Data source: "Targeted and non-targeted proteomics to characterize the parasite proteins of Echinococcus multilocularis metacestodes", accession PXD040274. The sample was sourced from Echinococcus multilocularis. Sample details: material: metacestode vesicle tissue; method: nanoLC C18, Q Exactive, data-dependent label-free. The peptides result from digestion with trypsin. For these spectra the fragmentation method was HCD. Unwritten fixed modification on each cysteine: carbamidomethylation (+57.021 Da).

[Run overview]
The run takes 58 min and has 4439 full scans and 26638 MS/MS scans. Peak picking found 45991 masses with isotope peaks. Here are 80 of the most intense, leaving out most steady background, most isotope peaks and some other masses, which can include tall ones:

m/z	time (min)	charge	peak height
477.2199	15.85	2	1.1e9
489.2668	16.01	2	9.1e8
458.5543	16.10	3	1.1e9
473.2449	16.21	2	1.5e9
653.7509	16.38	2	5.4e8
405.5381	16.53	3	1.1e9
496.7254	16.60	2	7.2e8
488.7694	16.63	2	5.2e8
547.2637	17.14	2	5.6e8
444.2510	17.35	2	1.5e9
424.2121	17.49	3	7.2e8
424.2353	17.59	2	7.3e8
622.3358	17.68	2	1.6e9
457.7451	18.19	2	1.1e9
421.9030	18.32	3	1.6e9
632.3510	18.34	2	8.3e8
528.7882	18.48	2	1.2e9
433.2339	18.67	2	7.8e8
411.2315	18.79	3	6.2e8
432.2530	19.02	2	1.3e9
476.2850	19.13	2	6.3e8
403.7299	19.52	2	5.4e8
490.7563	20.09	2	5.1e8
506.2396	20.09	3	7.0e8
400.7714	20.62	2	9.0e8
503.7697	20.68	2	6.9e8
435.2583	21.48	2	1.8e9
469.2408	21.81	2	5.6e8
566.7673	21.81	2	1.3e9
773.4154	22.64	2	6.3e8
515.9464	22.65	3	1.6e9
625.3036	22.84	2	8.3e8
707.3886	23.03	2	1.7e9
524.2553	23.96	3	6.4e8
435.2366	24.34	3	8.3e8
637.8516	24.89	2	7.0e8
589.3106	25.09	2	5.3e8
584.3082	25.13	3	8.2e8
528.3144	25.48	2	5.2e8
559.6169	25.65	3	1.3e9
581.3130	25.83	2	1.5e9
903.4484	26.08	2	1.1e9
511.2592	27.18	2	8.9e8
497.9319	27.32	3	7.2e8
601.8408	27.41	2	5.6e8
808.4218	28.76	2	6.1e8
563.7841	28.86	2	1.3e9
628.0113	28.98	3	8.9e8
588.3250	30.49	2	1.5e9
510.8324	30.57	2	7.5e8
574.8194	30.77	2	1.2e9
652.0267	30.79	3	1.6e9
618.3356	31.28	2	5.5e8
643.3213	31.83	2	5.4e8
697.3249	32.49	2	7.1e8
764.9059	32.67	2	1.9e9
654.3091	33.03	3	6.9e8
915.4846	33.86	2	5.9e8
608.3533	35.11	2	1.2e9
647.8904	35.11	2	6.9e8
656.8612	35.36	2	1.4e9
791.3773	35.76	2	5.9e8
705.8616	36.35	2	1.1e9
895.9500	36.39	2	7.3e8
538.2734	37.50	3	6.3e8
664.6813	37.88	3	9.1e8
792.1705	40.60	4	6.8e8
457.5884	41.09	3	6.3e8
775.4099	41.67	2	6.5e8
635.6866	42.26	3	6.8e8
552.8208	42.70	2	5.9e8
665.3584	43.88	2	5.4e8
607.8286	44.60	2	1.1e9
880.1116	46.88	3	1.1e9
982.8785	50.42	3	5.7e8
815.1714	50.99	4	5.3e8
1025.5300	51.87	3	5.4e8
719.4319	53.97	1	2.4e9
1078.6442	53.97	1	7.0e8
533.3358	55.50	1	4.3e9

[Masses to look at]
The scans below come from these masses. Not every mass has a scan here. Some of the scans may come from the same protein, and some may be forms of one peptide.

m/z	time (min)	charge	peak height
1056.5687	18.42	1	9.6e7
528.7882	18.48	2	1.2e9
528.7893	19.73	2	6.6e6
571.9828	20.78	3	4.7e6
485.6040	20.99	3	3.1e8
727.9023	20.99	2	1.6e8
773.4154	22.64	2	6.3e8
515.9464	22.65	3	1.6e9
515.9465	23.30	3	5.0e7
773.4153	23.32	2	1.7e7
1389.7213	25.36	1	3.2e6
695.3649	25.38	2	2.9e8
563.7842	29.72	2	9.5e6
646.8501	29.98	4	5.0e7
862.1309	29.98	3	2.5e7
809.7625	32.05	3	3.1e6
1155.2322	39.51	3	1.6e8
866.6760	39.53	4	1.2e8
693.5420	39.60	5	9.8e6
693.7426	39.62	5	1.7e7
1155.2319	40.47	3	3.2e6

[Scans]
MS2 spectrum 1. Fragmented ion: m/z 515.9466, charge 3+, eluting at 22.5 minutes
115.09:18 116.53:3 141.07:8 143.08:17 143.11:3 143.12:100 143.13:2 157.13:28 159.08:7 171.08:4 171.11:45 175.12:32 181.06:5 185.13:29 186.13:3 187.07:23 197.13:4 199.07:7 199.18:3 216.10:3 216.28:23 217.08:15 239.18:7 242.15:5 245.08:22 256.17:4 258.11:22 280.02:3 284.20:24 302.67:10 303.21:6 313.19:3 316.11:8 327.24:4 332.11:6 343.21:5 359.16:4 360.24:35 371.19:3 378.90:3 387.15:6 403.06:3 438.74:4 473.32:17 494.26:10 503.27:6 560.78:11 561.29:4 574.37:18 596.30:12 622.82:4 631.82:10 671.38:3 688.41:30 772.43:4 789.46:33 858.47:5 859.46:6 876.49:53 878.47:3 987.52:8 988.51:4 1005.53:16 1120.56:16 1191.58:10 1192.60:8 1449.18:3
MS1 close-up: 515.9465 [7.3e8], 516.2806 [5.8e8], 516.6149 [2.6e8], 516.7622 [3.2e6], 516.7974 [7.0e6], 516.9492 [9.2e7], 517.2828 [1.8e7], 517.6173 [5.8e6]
Assignments: y1 +R 175.12, y2 +K 303.21, y3 +G 360.24, y4 +I 473.32, y5 +T 574.37, y6 +N 688.41, y7 +T 789.46, y8 +S 876.49, y8(2+) 438.74, y9 +E 1005.53, y9(2+) 503.27, y10 +D 1120.56, y10(2+) 560.78, y11(2+) +A 596.30, y12(2+) +A 631.82, b2 +GL 171.11, b3 +L 284.20, y3-NH3 343.21, y6-NH3 671.38, y7-NH3 772.43, y8-NH3 859.46, y9-H2O 987.52, y9-NH3 988.51, y9-H2O(2+) 494.26, a2 143.12, internal AA-CO 115.09, internal AA 143.08, internal LA-CO 157.13, internal AD-CO 159.08, internal LA 185.13, internal AD 187.07, internal ES-H2O 199.07, internal TN 216.10, internal ES 217.08, internal DE 245.08, internal LAA 256.17, internal AAD 258.11, internal ADE 316.11, internal DES 332.11, internal LAAD 371.19, internal AADE 387.15
Rank 1: GLLAADESTNTIGKR (0.99)

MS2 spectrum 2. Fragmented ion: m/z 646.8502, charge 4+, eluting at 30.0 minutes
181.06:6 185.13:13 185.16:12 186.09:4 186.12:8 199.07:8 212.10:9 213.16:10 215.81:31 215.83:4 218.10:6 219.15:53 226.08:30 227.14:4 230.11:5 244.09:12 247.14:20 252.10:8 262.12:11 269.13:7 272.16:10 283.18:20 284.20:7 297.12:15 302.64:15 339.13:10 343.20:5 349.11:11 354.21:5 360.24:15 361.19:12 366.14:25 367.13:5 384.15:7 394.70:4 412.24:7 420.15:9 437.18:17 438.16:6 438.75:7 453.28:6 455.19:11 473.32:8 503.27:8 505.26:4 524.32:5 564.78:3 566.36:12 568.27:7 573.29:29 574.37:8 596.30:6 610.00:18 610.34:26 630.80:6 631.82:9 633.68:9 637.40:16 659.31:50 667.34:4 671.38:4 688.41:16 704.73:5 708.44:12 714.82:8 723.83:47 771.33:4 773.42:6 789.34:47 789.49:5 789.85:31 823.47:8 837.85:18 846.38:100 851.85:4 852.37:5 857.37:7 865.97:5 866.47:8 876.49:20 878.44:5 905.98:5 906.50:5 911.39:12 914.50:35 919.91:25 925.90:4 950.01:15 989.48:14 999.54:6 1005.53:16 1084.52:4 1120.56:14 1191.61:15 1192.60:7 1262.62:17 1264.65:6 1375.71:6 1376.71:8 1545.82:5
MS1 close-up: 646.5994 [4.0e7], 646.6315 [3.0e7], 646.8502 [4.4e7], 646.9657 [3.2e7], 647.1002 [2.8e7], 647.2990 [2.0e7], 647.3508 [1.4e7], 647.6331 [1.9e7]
Assignments: y3 +GKR 360.24, y4 +I 473.32, y5 +T 574.37, y6 +N 688.41, y8 +ST 876.49, y8(2+) 438.75, y9 +E 1005.53, y9(2+) 503.27, y10 +D 1120.56, y11 +A 1191.61, y11(2+) 596.30, y12 +A 1262.62, y12(2+) 631.82, y13 +L 1375.71, y15 +GL 1545.82, y15(2+) 773.42, y17(2+) +GK 865.97, y18(2+) +P 914.50, y18(3+) 610.00, y19(2+) +A 950.01, y19(3+) 633.68, y20(2+) +V 999.54, b2 +EN 244.09, y6-NH3 671.38, y18-NH3(2+) 905.98, b2-H2O 226.08, b3-H2O 297.12, b4-H2O 384.15, b5-H2O 455.19, b6-H2O 568.27, b7-H2O 667.34, internal ASA-H2O 212.10, internal ASA 230.11, internal SAI 272.16, internal PGK 283.18, internal ASAI 343.20, internal APGK 354.21, internal PGKGL 453.28, internal PGKGLL 566.36, y18(3+)+i 610.34, y17(2+)+i 866.47, y13+i 1376.71
Rank 1: ENASAIVAPGKGLLAADESTNTIGKR at M+1 (0.99)

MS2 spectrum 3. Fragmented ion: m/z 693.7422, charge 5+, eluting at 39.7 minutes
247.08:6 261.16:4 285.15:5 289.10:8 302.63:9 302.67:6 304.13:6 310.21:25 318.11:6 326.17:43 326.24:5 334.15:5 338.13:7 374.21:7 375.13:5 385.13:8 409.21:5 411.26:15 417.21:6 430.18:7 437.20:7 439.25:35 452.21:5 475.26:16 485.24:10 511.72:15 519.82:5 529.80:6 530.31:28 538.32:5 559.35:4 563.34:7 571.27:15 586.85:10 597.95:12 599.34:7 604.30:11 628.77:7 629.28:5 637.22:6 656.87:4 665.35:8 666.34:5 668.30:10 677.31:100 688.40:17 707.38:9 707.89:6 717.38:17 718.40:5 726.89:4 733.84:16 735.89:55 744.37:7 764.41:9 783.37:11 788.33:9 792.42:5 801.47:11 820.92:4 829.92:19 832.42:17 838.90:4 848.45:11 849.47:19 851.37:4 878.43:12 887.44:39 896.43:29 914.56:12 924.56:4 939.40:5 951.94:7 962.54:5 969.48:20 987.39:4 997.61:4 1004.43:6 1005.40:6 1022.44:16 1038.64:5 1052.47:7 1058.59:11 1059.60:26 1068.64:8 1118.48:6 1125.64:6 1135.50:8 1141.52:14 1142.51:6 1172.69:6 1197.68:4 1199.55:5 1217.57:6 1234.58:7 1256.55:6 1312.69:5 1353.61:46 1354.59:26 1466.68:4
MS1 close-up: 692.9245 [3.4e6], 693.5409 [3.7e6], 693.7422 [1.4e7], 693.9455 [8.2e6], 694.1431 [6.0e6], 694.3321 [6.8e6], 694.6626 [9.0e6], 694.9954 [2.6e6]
Assignments: y3 +AQR 374.21, y4 +T 475.26, y5 +E 604.30, y6 +L 717.38, y7 +D 832.42, y8 +H 969.48, y8(2+) 485.24, y10 +GD 1141.52, y10(2+) 571.27, y11 +D 1256.55, y11(2+) 628.77, y12 +P 1353.61, y12(2+) 677.31, y13 +L 1466.68, y13(2+) 733.84, y14(2+) +V 783.37, y16(2+) +PE 896.43, y16(3+) 597.95, b7 851.37, b9 +NG 1022.44, b10 +L 1135.50, b11 +V 1234.58, y12-H2O(2+) 668.30, y15-H2O(2+) 838.90, y17-H2O(2+) 951.94, b3-H2O 304.13, b4-H2O 417.21, b9-H2O 1004.43, b9-NH3 1005.40, b10-NH3 1118.48, b11-NH3 1217.57, internal NGL 285.15, internal CQ 289.10, internal LVP 310.21, internal VEP 326.17, internal PDGD 385.13, internal PIVE 439.25, internal PDGDHD 637.22, internal PIVEPE 665.35
Rank 1: YASICQQNGLVPIVEPEVLPDGDHDLETAQR at M+1 (0.99)

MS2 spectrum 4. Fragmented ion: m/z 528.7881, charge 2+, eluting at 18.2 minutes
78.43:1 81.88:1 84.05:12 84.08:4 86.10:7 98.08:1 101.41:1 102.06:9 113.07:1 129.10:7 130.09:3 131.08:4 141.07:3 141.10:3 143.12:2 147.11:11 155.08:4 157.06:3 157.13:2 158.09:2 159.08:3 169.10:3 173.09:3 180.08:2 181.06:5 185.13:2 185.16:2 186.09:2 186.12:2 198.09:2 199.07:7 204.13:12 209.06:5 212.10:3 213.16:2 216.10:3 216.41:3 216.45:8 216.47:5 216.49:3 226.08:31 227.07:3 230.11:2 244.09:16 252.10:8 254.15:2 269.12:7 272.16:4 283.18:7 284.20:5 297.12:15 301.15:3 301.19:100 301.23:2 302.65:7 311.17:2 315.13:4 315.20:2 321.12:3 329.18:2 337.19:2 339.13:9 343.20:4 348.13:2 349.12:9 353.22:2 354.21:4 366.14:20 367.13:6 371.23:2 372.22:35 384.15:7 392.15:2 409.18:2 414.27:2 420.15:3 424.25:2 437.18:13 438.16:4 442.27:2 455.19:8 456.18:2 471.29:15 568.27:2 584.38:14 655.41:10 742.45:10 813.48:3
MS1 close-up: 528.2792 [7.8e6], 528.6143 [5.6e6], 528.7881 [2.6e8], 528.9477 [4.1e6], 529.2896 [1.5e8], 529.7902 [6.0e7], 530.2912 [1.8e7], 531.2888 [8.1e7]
Assignments: y1 +K 147.11, y2 +G 204.13, y3 +P 301.19, y4 +A 372.22, y5 +V 471.29, y6 +I 584.38, y7 +A 655.41, y8 +S 742.45, y9 +A 813.48, b2 +EN 244.09, b3 +A 315.13, y1-H2O 129.10, y1-NH3 130.09, y2-H2O 186.12, y3-H2O 283.18, y4-H2O 354.21, b2-H2O 226.08, b2-NH3 227.07, b3-H2O 297.12, b4-H2O 384.15, b5-H2O 455.19, b5-NH3 456.18, a1 102.06, a2 216.10, internal AS-CO 131.08, internal AS-H2O 141.07, internal AP-CO 141.10, internal PG 155.08, internal AI-CO 157.13, internal NA-CO 158.09, internal AS 159.08, internal AP 169.10, internal AI 185.13, internal IV-CO 185.16, internal NA 186.09, internal ASA-H2O 212.10, internal IV 213.16, internal ASA 230.11, internal SAI-H2O 254.15, internal SAI 272.16, internal AIV 284.20, internal ASAI 343.20, internal SAIV 371.23, imm. E-H2O 84.05, imm. K-NH3 84.08, imm. L/I 86.10
Rank 1: ENASAIVAPGK (0.99)

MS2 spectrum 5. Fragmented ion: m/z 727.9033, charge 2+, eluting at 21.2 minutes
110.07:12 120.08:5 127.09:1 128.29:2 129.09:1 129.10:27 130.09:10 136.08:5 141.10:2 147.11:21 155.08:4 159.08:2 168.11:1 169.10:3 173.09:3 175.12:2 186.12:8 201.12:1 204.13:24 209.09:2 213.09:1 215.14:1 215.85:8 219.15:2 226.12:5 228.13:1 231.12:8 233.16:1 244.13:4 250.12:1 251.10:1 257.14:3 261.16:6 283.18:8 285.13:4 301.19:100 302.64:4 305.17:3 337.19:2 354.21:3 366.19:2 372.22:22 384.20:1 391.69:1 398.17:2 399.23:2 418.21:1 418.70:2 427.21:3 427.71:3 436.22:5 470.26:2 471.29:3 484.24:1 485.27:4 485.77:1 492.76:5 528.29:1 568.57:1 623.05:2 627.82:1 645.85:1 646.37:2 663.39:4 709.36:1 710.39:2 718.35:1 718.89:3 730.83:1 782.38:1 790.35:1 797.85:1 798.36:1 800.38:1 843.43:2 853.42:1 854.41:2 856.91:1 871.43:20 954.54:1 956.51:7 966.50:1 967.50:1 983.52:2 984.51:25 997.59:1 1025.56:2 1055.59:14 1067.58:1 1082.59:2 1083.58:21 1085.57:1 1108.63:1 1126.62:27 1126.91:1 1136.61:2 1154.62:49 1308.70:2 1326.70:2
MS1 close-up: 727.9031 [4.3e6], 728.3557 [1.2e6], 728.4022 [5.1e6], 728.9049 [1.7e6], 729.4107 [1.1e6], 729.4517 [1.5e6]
Relative to scan 4, the neutral mass is about 398.23 Da heavier. Shared peaks include that scan's y1, y2, y3, y4 and y5.
Assignments: y1 +K 147.11, y2 +G 204.13, y3 +P 301.19, y4 +A 372.22, y5 +V 471.29, b3 +ELR 399.23, b7 800.38, b8 +A 871.43, b8(2+) 436.22, b9 +I 984.51, b9(2+) 492.76, b10 +V 1083.58, b11 +A 1154.62, b13 +PG 1308.70, y1-H2O 129.10, y1-NH3 130.09, y2-H2O 186.12, y3-H2O 283.18, y4-H2O 354.21, b7-H2O 782.38, b7-H2O(2+) 391.69, b8-H2O 853.42, b8-NH3 854.41, b8-H2O(2+) 427.21, b8-NH3(2+) 427.71, b9-H2O 966.50, b9-NH3(2+) 484.24, b11-H2O 1136.61, b13-H2O(2+) 645.85, a2 215.14, a8 843.43, a9 956.51, a10 1055.59, a11 1126.62, p-H2O(2+) 718.89, internal PG-CO 127.09, internal AP-CO 141.10, internal PG 155.08, internal AS 159.08, internal AP 169.10, internal APG 226.12, b9-H2O+i 967.50
Rank 1: ELRENASAIVAPGK (0.99)

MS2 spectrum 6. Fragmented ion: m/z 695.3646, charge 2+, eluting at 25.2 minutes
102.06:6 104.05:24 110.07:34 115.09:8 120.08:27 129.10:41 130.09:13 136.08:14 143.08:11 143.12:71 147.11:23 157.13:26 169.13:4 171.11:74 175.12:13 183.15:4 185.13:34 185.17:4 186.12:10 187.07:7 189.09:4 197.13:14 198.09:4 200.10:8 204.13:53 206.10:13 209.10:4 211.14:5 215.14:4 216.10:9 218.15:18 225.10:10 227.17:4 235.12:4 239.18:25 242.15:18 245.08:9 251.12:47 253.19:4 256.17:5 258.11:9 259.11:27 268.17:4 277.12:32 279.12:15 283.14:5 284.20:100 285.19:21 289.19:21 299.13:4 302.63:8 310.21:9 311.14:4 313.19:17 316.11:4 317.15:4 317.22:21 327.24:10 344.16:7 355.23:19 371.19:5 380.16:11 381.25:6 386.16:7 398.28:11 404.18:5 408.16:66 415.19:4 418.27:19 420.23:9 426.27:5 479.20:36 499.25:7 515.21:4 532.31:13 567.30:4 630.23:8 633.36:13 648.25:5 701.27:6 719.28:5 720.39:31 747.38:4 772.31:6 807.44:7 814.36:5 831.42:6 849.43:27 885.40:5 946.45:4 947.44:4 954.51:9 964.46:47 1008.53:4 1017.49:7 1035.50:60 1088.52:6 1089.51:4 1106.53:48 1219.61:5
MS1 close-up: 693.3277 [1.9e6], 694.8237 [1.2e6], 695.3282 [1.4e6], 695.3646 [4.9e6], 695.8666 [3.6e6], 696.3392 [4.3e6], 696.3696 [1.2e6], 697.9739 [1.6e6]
Compared with scan 1, this peptide measures about 156.10 Da lighter. Shared peaks include that scan's b2 and b3. Moved by the same mass: scan 1's y2 to 147.11 (y1 here), y3 to 204.13 (y2 here), y4 to 317.22 (y3 here), y5 to 418.27 (y4 here), y6 to 532.31 (y5 here).
Assignments: y1 +K 147.11, y2 +G 204.13, y3 +I 317.22, y4 +T 418.27, y5 +N 532.31, y6 +T 633.36, y7 +S 720.39, y8 +E 849.43, y9 +D 964.46, y10 +A 1035.50, y11 +A 1106.53, y12 +L 1219.61, b2 +GL 171.11, b3 +L 284.20, b4 +A 355.23, b5 +A 426.27, y1-H2O 129.10, y1-NH3 130.09, y2-H2O 186.12, y8-H2O 831.42, y9-H2O 946.45, y10-H2O 1017.49, y11-H2O 1088.52, y11-NH3 1089.51, a2 143.12, a4 327.24, a5 398.28, internal AA-CO 115.09, internal AA 143.08, internal LA-CO 157.13, internal LA 185.13, internal AD 187.07, internal ST 189.09, internal TI-H2O 197.13, internal TN-H2O 198.09, internal TI 215.14, internal TN 216.10, internal LL 227.17, internal DE 245.08, internal LAA 256.17, internal AAD 258.11, internal TNT-H2O 299.13, internal ADE 316.11, internal TNT 317.15, internal LAAD 371.19, internal STNT 404.18, imm. E 102.06, y9-H2O+i 947.44
Rank 1: GLLAADESTNTIGK (0.99)

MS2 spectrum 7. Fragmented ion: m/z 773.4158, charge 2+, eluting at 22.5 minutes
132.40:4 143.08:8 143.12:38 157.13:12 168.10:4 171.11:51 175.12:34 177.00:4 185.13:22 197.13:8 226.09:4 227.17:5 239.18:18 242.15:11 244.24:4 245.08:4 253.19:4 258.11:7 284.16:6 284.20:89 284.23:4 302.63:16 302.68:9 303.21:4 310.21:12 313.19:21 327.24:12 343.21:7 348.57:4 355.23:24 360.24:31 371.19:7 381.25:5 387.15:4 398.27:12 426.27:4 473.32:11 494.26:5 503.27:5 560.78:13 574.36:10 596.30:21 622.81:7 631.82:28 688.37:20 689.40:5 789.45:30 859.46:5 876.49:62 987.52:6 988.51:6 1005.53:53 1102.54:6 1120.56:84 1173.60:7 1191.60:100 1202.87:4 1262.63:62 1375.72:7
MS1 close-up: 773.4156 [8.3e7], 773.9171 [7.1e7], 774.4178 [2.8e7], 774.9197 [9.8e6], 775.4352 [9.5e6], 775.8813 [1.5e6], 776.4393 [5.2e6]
The same neutral mass as scan 1, at another charge and at about the same time. The peaks in common include that scan's y7, y8, y9, y9(2+), y10, y10(2+), y11(2+) and y12(2+).
Assignments: y1 +R 175.12, y2 +K 303.21, y3 +G 360.24, y4 +I 473.32, y5 +T 574.36, y7 +TN 789.45, y8 +S 876.49, y9 +E 1005.53, y9(2+) 503.27, y10 +D 1120.56, y10(2+) 560.78, y11 +A 1191.60, y11(2+) 596.30, y12 +A 1262.63, y12(2+) 631.82, y13 +L 1375.72, b2 +GL 171.11, b3 +L 284.20, b4 +A 355.23, b5 +A 426.27, y3-NH3 343.21, y8-NH3 859.46, y9-H2O 987.52, y9-NH3 988.51, y9-H2O(2+) 494.26, y10-H2O 1102.54, a2 143.12, a4 327.24, a5 398.27, internal AA 143.08, internal LA-CO 157.13, internal LA 185.13, internal LL 227.17, internal DE 245.08, internal AAD 258.11, internal LAAD 371.19, internal AADE 387.15
Rank 1: GLLAADESTNTIGKR (0.99)

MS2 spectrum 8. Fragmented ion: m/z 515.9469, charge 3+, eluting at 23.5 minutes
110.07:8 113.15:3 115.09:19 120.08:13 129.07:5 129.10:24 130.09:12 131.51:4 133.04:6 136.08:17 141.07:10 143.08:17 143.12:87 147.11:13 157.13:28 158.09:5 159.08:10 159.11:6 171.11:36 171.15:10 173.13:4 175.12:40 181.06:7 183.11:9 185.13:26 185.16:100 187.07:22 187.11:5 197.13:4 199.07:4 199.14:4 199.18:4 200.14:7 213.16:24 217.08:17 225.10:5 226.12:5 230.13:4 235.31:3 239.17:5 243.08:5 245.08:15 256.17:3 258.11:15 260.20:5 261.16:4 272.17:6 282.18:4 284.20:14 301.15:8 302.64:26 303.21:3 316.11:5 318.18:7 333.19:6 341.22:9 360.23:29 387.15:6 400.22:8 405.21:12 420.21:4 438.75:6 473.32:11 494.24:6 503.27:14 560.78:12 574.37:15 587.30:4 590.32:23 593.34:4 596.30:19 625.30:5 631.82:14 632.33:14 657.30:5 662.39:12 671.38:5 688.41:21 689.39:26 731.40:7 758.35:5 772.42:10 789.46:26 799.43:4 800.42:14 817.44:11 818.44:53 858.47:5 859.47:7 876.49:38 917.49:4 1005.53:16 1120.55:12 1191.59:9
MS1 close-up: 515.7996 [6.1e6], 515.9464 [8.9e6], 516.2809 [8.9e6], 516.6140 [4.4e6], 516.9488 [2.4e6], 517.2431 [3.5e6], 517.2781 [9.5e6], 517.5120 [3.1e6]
The same precursor as scan 1. The peaks in common include that scan's y8, y8(2+), y9, y9(2+), y10, y10(2+), y11(2+) and y12(2+).
Assignments: y1 +R 175.12, y2 +K 303.21, y3 +G 360.23, y4 +I 473.32, y5 +T 574.37, y6 +N 688.41, y7 +T 789.46, y8 +S 876.49, y8(2+) 438.75, y9 +E 1005.53, y9(2+) 503.27, y10 +D 1120.55, y10(2+) 560.78, y11 +A 1191.59, y11(2+) 596.30, y12(2+) +A 631.82, b2 +GL 171.11, b3 +L 284.20, y1-NH3 158.09, y6-NH3 671.38, y7-NH3 772.42, y8-H2O 858.47, y8-NH3 859.47, y11-H2O(2+) 587.30, a2 143.12, internal LAA 256.17, internal AAD 258.11, internal ADE 316.11, internal AADE 387.15
Rank 1: GLLAADESTNTIGKR (0.99)

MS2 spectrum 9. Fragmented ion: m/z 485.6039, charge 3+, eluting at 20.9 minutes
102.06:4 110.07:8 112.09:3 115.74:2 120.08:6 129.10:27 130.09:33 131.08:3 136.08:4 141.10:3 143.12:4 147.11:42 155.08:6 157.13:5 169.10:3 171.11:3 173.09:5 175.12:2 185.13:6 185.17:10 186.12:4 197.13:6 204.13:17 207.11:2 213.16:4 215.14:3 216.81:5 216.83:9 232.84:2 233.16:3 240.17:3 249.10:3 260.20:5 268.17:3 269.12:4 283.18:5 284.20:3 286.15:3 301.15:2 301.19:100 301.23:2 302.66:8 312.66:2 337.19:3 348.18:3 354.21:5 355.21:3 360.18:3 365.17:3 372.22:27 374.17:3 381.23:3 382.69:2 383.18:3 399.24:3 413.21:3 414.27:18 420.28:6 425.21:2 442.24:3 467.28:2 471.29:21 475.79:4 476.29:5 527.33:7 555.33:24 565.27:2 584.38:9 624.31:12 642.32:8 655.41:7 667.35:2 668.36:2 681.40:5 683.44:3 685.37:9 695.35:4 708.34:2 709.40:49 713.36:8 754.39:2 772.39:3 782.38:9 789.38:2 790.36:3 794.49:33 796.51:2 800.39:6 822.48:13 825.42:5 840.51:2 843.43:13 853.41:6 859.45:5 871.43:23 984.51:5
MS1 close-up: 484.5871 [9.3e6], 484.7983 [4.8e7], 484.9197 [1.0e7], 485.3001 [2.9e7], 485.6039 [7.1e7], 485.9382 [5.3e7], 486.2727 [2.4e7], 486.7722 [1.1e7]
Same neutral mass as scan 5, at another charge and at about the same time. Shared peaks include that scan's b7, b8, b9, y1, y2, y3, y4 and y5.
Assignments: y1 +K 147.11, y2 +G 204.13, y3 +P 301.19, y4 +A 372.22, y5 +V 471.29, y6 +I 584.38, y7 +A 655.41, b3 +ELR 399.24, b5 +EN 642.32, b6 +A 713.36, b7 +S 800.39, b8 +A 871.43, b9 +I 984.51, y1-H2O 129.10, y1-NH3 130.09, y2-H2O 186.12, y3-H2O 283.18, y4-H2O 354.21, b3-H2O 381.23, b5-H2O 624.31, b5-H2O(2+) 312.66, b6-H2O 695.35, b6-H2O(2+) 348.18, b7-H2O 782.38, b8-H2O 853.41, a1 102.06, a2 215.14, a6 685.37, a7 772.39, a8 843.43, internal AP-CO 141.10, internal VA-CO 143.12, internal PG 155.08, internal AI-CO 157.13, internal AP 169.10, internal VA 171.11, internal AI 185.13, internal IV-CO 185.17, internal IV 213.16, internal AIV 284.20, imm. R-NH3 112.09
Rank 1: ELRENASAIVAPGK (0.99)
Probably co-isolated: ERGVLPGIK (2+), giving y2 260.20, b2 286.15, y4 414.27, b4 442.24, b5 555.33, b7 709.40, b8 822.48

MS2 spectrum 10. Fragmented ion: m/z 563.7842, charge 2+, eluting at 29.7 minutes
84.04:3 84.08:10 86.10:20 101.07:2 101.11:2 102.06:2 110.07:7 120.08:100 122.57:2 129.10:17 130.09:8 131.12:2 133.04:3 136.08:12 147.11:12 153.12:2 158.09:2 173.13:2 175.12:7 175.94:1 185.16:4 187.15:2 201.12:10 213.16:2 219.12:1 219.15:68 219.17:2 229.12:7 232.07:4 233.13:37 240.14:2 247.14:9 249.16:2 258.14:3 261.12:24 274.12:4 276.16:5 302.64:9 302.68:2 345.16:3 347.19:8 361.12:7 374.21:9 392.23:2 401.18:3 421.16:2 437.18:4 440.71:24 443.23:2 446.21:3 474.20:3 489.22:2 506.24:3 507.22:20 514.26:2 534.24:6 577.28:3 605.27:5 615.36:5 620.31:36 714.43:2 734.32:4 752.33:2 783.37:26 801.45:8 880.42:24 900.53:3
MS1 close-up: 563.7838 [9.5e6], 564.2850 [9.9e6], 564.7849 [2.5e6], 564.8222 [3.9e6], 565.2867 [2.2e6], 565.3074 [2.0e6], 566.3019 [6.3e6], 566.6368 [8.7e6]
Assignments: y1 +K 147.11, y2 +E 276.16, y3 +A 347.19, y4 +C 507.22, y5 +L 620.31, y6 +Y 783.37, y7 +P 880.42, y7(2+) 440.71, b2 +FV 247.14, y1-H2O 129.10, y1-NH3 130.09, y2-H2O 258.14, y4-H2O 489.22, a2 219.15, internal CA 232.07, internal PY-CO 233.13, internal PY 261.12, internal LC 274.12, internal LCA 345.16, internal CAE 361.12, internal PYL 374.21, internal YLC 437.18, internal LCAE 474.20, internal PYLC 534.24, internal PYLCA 605.27, internal PYLCAE 734.32, imm. E-H2O 84.04, imm. K-NH3 84.08, imm. L/I 86.10, imm. K 101.11, imm. E 102.06, imm. F 120.08, imm. C(cam) 133.04, imm. Y 136.08
Rank 1: FVPYLCAEK (0.99)

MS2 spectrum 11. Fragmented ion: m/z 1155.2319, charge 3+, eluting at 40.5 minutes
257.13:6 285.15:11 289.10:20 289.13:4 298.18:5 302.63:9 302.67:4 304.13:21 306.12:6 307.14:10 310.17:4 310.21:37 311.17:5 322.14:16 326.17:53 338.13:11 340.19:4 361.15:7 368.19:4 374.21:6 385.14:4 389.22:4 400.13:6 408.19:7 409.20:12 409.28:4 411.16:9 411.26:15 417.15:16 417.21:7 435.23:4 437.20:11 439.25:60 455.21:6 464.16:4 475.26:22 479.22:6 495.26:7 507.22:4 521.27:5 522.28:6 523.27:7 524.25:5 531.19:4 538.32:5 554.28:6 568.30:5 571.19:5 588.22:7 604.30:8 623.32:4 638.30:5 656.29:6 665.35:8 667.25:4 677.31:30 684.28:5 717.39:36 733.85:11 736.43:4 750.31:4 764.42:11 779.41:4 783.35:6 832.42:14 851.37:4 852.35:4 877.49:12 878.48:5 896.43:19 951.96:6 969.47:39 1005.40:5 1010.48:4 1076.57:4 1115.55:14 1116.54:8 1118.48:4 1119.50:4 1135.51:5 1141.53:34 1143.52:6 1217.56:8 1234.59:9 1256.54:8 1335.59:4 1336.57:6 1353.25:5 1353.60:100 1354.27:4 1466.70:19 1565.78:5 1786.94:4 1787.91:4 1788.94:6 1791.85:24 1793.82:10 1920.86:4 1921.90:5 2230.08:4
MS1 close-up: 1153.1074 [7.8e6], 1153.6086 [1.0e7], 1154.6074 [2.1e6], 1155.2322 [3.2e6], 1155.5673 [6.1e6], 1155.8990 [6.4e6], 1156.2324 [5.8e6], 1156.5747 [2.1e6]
Assignments: y3 +AQR 374.21, y4 +T 475.26, y5 +E 604.30, y6 +L 717.39, y7 +D 832.42, y8 +H 969.47, y10 +GD 1141.53, y11 +D 1256.54, y12 +P 1353.60, y12(2+) 677.31, y13 +L 1466.70, y13(2+) 733.85, y14 +V 1565.78, y16 +PE 1791.85, y16(2+) 896.43, y17 +E 1920.86, y18(2+) +V 1010.48, y20 +PI 2230.08, y20(2+) 1115.55, b3 +YAS 322.14, b4 +I 435.23, b7 +CQQ 851.37, b10 +NGL 1135.51, b11 +V 1234.59, y7-NH3(2+) 408.19, y12-H2O 1335.59, y12-NH3 1336.57, y17-H2O(2+) 951.96, b3-H2O 304.13, b4-H2O 417.21, b9-NH3 1005.40, b10-NH3 1118.48, b11-NH3 1217.56, internal QQ 257.13, internal NGL 285.15, internal CQ 289.10, internal LVP 310.21, internal VEP 326.17, internal SIC 361.15, internal PDGD 385.14, internal VPIV 409.28, internal CQQ 417.15, internal PIVE 439.25, internal VEPE 455.21, internal CQQN 531.19, internal PIVEPE 665.35
Rank 1: YASICQQNGLVPIVEPEVLPDGDHDLETAQR (0.99)

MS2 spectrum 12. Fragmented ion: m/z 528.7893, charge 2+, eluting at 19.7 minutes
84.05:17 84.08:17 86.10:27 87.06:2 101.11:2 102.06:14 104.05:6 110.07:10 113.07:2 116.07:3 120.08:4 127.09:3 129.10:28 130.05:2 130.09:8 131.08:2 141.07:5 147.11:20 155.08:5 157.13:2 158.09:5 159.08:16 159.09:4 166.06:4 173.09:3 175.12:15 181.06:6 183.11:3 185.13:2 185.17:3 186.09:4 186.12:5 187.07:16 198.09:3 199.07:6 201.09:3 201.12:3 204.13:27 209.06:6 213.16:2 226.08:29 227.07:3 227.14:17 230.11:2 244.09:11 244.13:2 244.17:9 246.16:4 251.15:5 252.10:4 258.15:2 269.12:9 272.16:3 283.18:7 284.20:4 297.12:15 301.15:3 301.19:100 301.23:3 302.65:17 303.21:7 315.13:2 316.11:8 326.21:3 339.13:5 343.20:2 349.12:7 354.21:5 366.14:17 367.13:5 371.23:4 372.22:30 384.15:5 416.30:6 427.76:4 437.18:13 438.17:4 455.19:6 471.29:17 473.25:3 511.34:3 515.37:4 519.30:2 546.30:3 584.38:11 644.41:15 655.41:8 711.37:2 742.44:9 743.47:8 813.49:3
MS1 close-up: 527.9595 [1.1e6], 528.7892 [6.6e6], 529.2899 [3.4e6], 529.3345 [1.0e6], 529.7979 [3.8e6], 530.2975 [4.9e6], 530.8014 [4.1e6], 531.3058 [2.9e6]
The same precursor as scan 4, but 2 min later. Shared peaks include scan 4's y2, y3, y4, y5, y6, y7, y8 and y9.
Assignments: y1 +K 147.11, y2 +G 204.13, y3 +P 301.19, y4 +A 372.22, y5 +V 471.29, y6 +I 584.38, y7 +A 655.41, y8 +S 742.44, y9 +A 813.49, b2 +EN 244.09, b3 +A 315.13, y1-H2O 129.10, y1-NH3 130.09, y2-H2O 186.12, y3-H2O 283.18, y4-H2O 354.21, b2-H2O 226.08, b2-NH3 227.07, b3-H2O 297.12, b4-H2O 384.15, b5-H2O 455.19, a1 102.06, internal PG-CO 127.09, internal AS-CO 131.08, internal AS-H2O 141.07, internal PG 155.08, internal AI-CO 157.13, internal NA-CO 158.09, internal AS 159.08, internal AI 185.13, internal IV-CO 185.17, internal NA 186.09, internal IV 213.16, internal ASA 230.11, internal SAI 272.16, internal AIV 284.20, internal ASAI 343.20, internal SAIV 371.23, imm. E-H2O 84.05, imm. K-NH3 84.08, imm. L/I 86.10, imm. N 87.06, imm. K 101.11
Rank 1: ENASAIVAPGK (0.99)

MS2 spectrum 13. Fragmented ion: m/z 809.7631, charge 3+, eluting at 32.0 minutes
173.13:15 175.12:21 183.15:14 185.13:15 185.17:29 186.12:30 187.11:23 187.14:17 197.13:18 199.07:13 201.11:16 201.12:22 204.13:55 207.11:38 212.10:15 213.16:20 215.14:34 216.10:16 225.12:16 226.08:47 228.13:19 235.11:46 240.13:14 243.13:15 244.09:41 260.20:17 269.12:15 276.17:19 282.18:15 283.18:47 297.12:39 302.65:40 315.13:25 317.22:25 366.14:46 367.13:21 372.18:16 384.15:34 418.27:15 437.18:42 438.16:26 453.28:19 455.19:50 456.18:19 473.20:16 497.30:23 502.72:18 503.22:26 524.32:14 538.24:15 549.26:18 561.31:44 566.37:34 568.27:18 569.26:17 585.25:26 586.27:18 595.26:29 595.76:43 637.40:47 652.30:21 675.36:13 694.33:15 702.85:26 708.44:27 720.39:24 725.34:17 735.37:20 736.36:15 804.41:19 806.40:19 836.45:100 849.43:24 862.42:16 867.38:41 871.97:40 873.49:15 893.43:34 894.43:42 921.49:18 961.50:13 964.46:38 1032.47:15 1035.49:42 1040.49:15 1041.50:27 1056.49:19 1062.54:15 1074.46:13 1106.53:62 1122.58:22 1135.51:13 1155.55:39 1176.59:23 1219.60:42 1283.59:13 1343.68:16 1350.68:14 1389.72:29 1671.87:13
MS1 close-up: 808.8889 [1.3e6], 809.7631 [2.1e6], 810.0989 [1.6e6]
Compared with scan 6, the neutral mass is about 1037.55 Da heavier. Shared peaks include that scan's y3, y4, y7, y8, y9, y10, y11 and y12.
Assignments: y2 +GK 204.13, y3 +I 317.22, y4 +T 418.27, y7 +STN 720.39, y8 +E 849.43, y9 +D 964.46, y10 +A 1035.49, y11 +A 1106.53, y12 +L 1219.60, y14 +GL 1389.72, y17(2+) +PGK 836.45, y18(2+) +A 871.97, y19(2+) +V 921.49, b2 +EN 244.09, b3 +A 315.13, b5 +SA 473.20, y2-H2O 186.12, y2-NH3 187.11, y4-NH3(2+) 201.12, b2-H2O 226.08, b3-H2O 297.12, b4-H2O 384.15, b5-H2O 455.19, b6-H2O 568.27, b10-NH3 893.43, a2 216.10, internal PGK 283.18, internal PGKGL 453.28, internal PGKGLL 566.37
Rank 1: ENASAIVAPGKGLLAADESTNTIGK (0.99)

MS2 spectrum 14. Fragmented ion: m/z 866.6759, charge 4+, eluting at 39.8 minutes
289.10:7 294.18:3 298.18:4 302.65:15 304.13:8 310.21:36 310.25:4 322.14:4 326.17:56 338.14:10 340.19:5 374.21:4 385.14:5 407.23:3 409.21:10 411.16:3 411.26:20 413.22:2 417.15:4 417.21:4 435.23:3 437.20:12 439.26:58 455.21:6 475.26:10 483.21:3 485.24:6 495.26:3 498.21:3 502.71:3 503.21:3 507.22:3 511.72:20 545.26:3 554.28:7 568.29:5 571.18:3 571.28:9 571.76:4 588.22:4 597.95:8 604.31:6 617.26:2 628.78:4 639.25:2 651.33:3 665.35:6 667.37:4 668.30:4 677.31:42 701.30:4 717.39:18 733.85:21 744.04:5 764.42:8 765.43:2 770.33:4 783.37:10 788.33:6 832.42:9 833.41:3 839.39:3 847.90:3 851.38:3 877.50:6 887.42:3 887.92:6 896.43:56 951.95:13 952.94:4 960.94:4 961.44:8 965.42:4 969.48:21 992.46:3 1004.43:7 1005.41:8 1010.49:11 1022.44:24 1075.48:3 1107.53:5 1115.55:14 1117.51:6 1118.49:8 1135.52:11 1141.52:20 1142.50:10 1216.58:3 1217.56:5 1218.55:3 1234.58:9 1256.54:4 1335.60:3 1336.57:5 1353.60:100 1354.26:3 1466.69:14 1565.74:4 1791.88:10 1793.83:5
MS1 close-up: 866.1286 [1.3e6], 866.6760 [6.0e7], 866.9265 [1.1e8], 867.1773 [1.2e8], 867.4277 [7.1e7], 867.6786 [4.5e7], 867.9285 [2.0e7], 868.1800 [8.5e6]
The same neutral mass as scan 11, at another charge. Recurring here: that scan's y12, y12(2+), y13, y13(2+), y16, y16(2+), y18(2+) and y20(2+).
Assignments: y3 +AQR 374.21, y4 +T 475.26, y5 +E 604.31, y6 +L 717.39, y7 +D 832.42, y8 +H 969.48, y8(2+) 485.24, y10 +GD 1141.52, y10(2+) 571.28, y11 +D 1256.54, y11(2+) 628.78, y12 +P 1353.60, y12(2+) 677.31, y13 +L 1466.69, y13(2+) 733.85, y14 +V 1565.74, y14(2+) 783.37, y15(2+) +E 847.90, y16 +P 1791.88, y16(2+) 896.43, y16(3+) 597.95, y17(2+) +E 960.94, y18(2+) +V 1010.49, y20(2+) +PI 1115.55, y20(3+) 744.04, b3 +YAS 322.14, b4 +I 435.23, b7 +CQQ 851.38, b8 +N 965.42, b9 +G 1022.44, b10 +L 1135.52, b11 +V 1234.58, y12-H2O 1335.60, y12-NH3 1336.57, y12-H2O(2+) 668.30, y15-NH3(2+) 839.39, y16-H2O(2+) 887.42, y16-NH3(2+) 887.92, y17-H2O(2+) 951.95, b3-H2O 304.13, b4-H2O 417.21, b9-H2O 1004.43, b9-NH3 1005.41, b10-H2O 1117.51, b10-NH3 1118.49, b11-H2O 1216.58, b11-NH3 1217.56, a4 407.23, a10 1107.53, internal CQ 289.10, internal LVP 310.21, internal VEP 326.17, internal PDGD 385.14, internal CQQ 417.15, internal PIVE 439.26, internal VEPE 455.21, internal PEVLPD 651.33, y17(2+)+i 961.44
Rank 1: YASICQQNGLVPIVEPEVLPDGDHDLETAQR (0.99)

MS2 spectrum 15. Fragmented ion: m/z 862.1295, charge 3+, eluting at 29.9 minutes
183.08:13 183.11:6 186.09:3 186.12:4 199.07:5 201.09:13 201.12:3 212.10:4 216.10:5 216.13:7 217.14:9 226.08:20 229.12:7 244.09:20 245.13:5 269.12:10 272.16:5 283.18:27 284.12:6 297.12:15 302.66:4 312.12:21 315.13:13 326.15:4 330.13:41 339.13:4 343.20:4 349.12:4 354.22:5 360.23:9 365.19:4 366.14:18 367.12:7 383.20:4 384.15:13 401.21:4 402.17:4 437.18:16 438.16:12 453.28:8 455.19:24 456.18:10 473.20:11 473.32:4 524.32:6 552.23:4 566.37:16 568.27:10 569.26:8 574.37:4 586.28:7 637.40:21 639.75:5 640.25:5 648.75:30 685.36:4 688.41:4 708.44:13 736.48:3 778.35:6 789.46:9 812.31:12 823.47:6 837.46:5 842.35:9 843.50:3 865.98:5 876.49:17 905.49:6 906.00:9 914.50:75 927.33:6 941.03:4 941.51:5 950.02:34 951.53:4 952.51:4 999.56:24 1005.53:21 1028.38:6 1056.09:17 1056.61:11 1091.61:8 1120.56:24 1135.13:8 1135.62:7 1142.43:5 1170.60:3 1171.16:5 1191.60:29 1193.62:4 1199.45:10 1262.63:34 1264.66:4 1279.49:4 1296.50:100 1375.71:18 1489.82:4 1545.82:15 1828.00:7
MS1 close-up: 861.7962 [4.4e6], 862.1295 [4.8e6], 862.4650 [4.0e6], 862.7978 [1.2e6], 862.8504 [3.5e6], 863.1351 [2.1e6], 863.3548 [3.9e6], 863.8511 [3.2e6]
Assignments: y3 +GKR 360.23, y4 +I 473.32, y5 +T 574.37, y6 +N 688.41, y7 +T 789.46, y8 +S 876.49, y9 +E 1005.53, y10 +D 1120.56, y11 +A 1191.60, y12 +A 1262.63, y13 +L 1375.71, y15 +GL 1545.82, y16(2+) +K 837.46, y17(2+) +G 865.98, y18 +P 1828.00, y18(2+) 914.50, y19(2+) +A 950.02, y20(2+) +V 999.56, y21(2+) +I 1056.09, y22(2+) +A 1091.61, y23(2+) +S 1135.13, b2 +EN 244.09, b3 +A 315.13, b4 +S 402.17, b5 +A 473.20, b6 +I 586.28, b7 +V 685.36, y18-H2O(2+) 905.49, y18-NH3(2+) 906.00, y19-NH3(2+) 941.51, b2-H2O 226.08, b3-H2O 297.12, b4-H2O 384.15, b5-H2O 455.19, b5-NH3 456.18, b6-H2O 568.27, b6-NH3 569.26, a2 216.10, internal NA 186.09, internal GK 186.12, internal SAI 272.16, internal PGK 283.18, internal APGK 354.22, internal PGKGL 453.28, internal PGKGLL 566.37
Rank 1: ENASAIVAPGKGLLAADESTNTIGKR at M+1 (0.99)

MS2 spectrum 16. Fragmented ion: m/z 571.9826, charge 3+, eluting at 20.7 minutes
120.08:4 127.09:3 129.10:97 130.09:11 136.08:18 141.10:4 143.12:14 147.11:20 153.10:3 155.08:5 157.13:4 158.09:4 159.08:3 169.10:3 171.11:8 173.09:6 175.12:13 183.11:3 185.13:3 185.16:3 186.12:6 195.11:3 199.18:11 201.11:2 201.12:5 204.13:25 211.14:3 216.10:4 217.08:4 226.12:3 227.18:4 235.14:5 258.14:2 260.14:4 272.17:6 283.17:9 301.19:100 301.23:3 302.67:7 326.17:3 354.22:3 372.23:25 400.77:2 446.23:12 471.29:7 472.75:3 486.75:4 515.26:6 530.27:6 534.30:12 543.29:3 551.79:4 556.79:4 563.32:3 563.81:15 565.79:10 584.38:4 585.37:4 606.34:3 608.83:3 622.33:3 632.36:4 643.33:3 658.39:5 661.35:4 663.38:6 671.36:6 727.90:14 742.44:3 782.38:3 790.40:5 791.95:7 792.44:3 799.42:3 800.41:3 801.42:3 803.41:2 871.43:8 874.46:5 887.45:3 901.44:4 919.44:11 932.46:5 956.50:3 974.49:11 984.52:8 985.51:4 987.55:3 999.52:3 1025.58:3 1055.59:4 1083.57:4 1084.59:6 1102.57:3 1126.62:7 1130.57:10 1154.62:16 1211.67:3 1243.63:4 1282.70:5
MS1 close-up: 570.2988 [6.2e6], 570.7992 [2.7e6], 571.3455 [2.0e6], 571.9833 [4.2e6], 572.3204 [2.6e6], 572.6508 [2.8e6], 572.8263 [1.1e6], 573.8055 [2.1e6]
Relative to scan 5, the neutral mass is about 259.13 Da heavier. Recurring here: scan 5's y1, y2, y3, y4 and y5. Shifted by that mass, divided by the ion's charge: scan 5's b8 to 1130.57 (b10 here), b8(2+) to 565.79 (b10(2+) here), b9(2+) to 622.33 (b11(2+) here).
Assignments: y1 +K 147.11, y2 +G 204.13, y3 +P 301.19, y4 +A 372.23, y5 +V 471.29, y6 +I 584.38, y8 +SA 742.44, y13(2+) 663.38, y14(2+) +E 727.90, y15(2+) +K 791.95, b2 +MK 260.14, b8(2+) 486.75, b9(2+) +S 530.27, b10 +A 1130.57, b10(2+) 565.79, b11(2+) +I 622.33, y1-H2O 129.10, y1-NH3 130.09, y2-H2O 186.12, y3-H2O 283.17, y4-H2O 354.22, a10 1102.57, internal APG 226.12
Rank 1: MKELRENASAIVAPGK (0.99)

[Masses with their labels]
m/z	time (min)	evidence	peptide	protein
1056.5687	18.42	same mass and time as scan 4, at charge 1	ENASAIVAPGK	FBPA
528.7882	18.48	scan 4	ENASAIVAPGK	FBPA
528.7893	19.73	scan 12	ENASAIVAPGK	FBPA
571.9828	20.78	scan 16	MKELRENASAIVAPGK	FBPA
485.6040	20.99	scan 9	ELRENASAIVAPGK	FBPA
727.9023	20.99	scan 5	ELRENASAIVAPGK	FBPA
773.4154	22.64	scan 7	GLLAADESTNTIGKR	FBPA
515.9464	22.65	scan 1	GLLAADESTNTIGKR	FBPA
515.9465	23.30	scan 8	GLLAADESTNTIGKR	FBPA
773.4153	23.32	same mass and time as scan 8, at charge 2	GLLAADESTNTIGKR	FBPA
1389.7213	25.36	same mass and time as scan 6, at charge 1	GLLAADESTNTIGK	FBPA
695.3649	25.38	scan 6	GLLAADESTNTIGK	FBPA
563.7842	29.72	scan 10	FVPYLCAEK	FBPA
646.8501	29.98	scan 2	ENASAIVAPGKGLLAADESTNTIGKR at M+1	FBPA
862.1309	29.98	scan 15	ENASAIVAPGKGLLAADESTNTIGKR at M+1	FBPA
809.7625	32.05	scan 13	ENASAIVAPGKGLLAADESTNTIGK	FBPA
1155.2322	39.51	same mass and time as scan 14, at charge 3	YASICQQNGLVPIVEPEVLPDGDHDLETAQR	a variant or close relative of FBPA
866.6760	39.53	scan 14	YASICQQNGLVPIVEPEVLPDGDHDLETAQR	a variant or close relative of FBPA
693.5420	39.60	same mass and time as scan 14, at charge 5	YASICQQNGLVPIVEPEVLPDGDHDLETAQR	a variant or close relative of FBPA
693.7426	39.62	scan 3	YASICQQNGLVPIVEPEVLPDGDHDLETAQR at M+1	a variant or close relative of FBPA
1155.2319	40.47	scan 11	YASICQQNGLVPIVEPEVLPDGDHDLETAQR	a variant or close relative of FBPA

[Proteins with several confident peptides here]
- Scans 1, 2, 3, 4, 5, 6, 7, 8, 9, 10, 11, 12, 13, 14, 15 and 16: 9 peptides of Fructose-bisphosphate aldolase (FBPA, Q9GP32) or of its close relatives.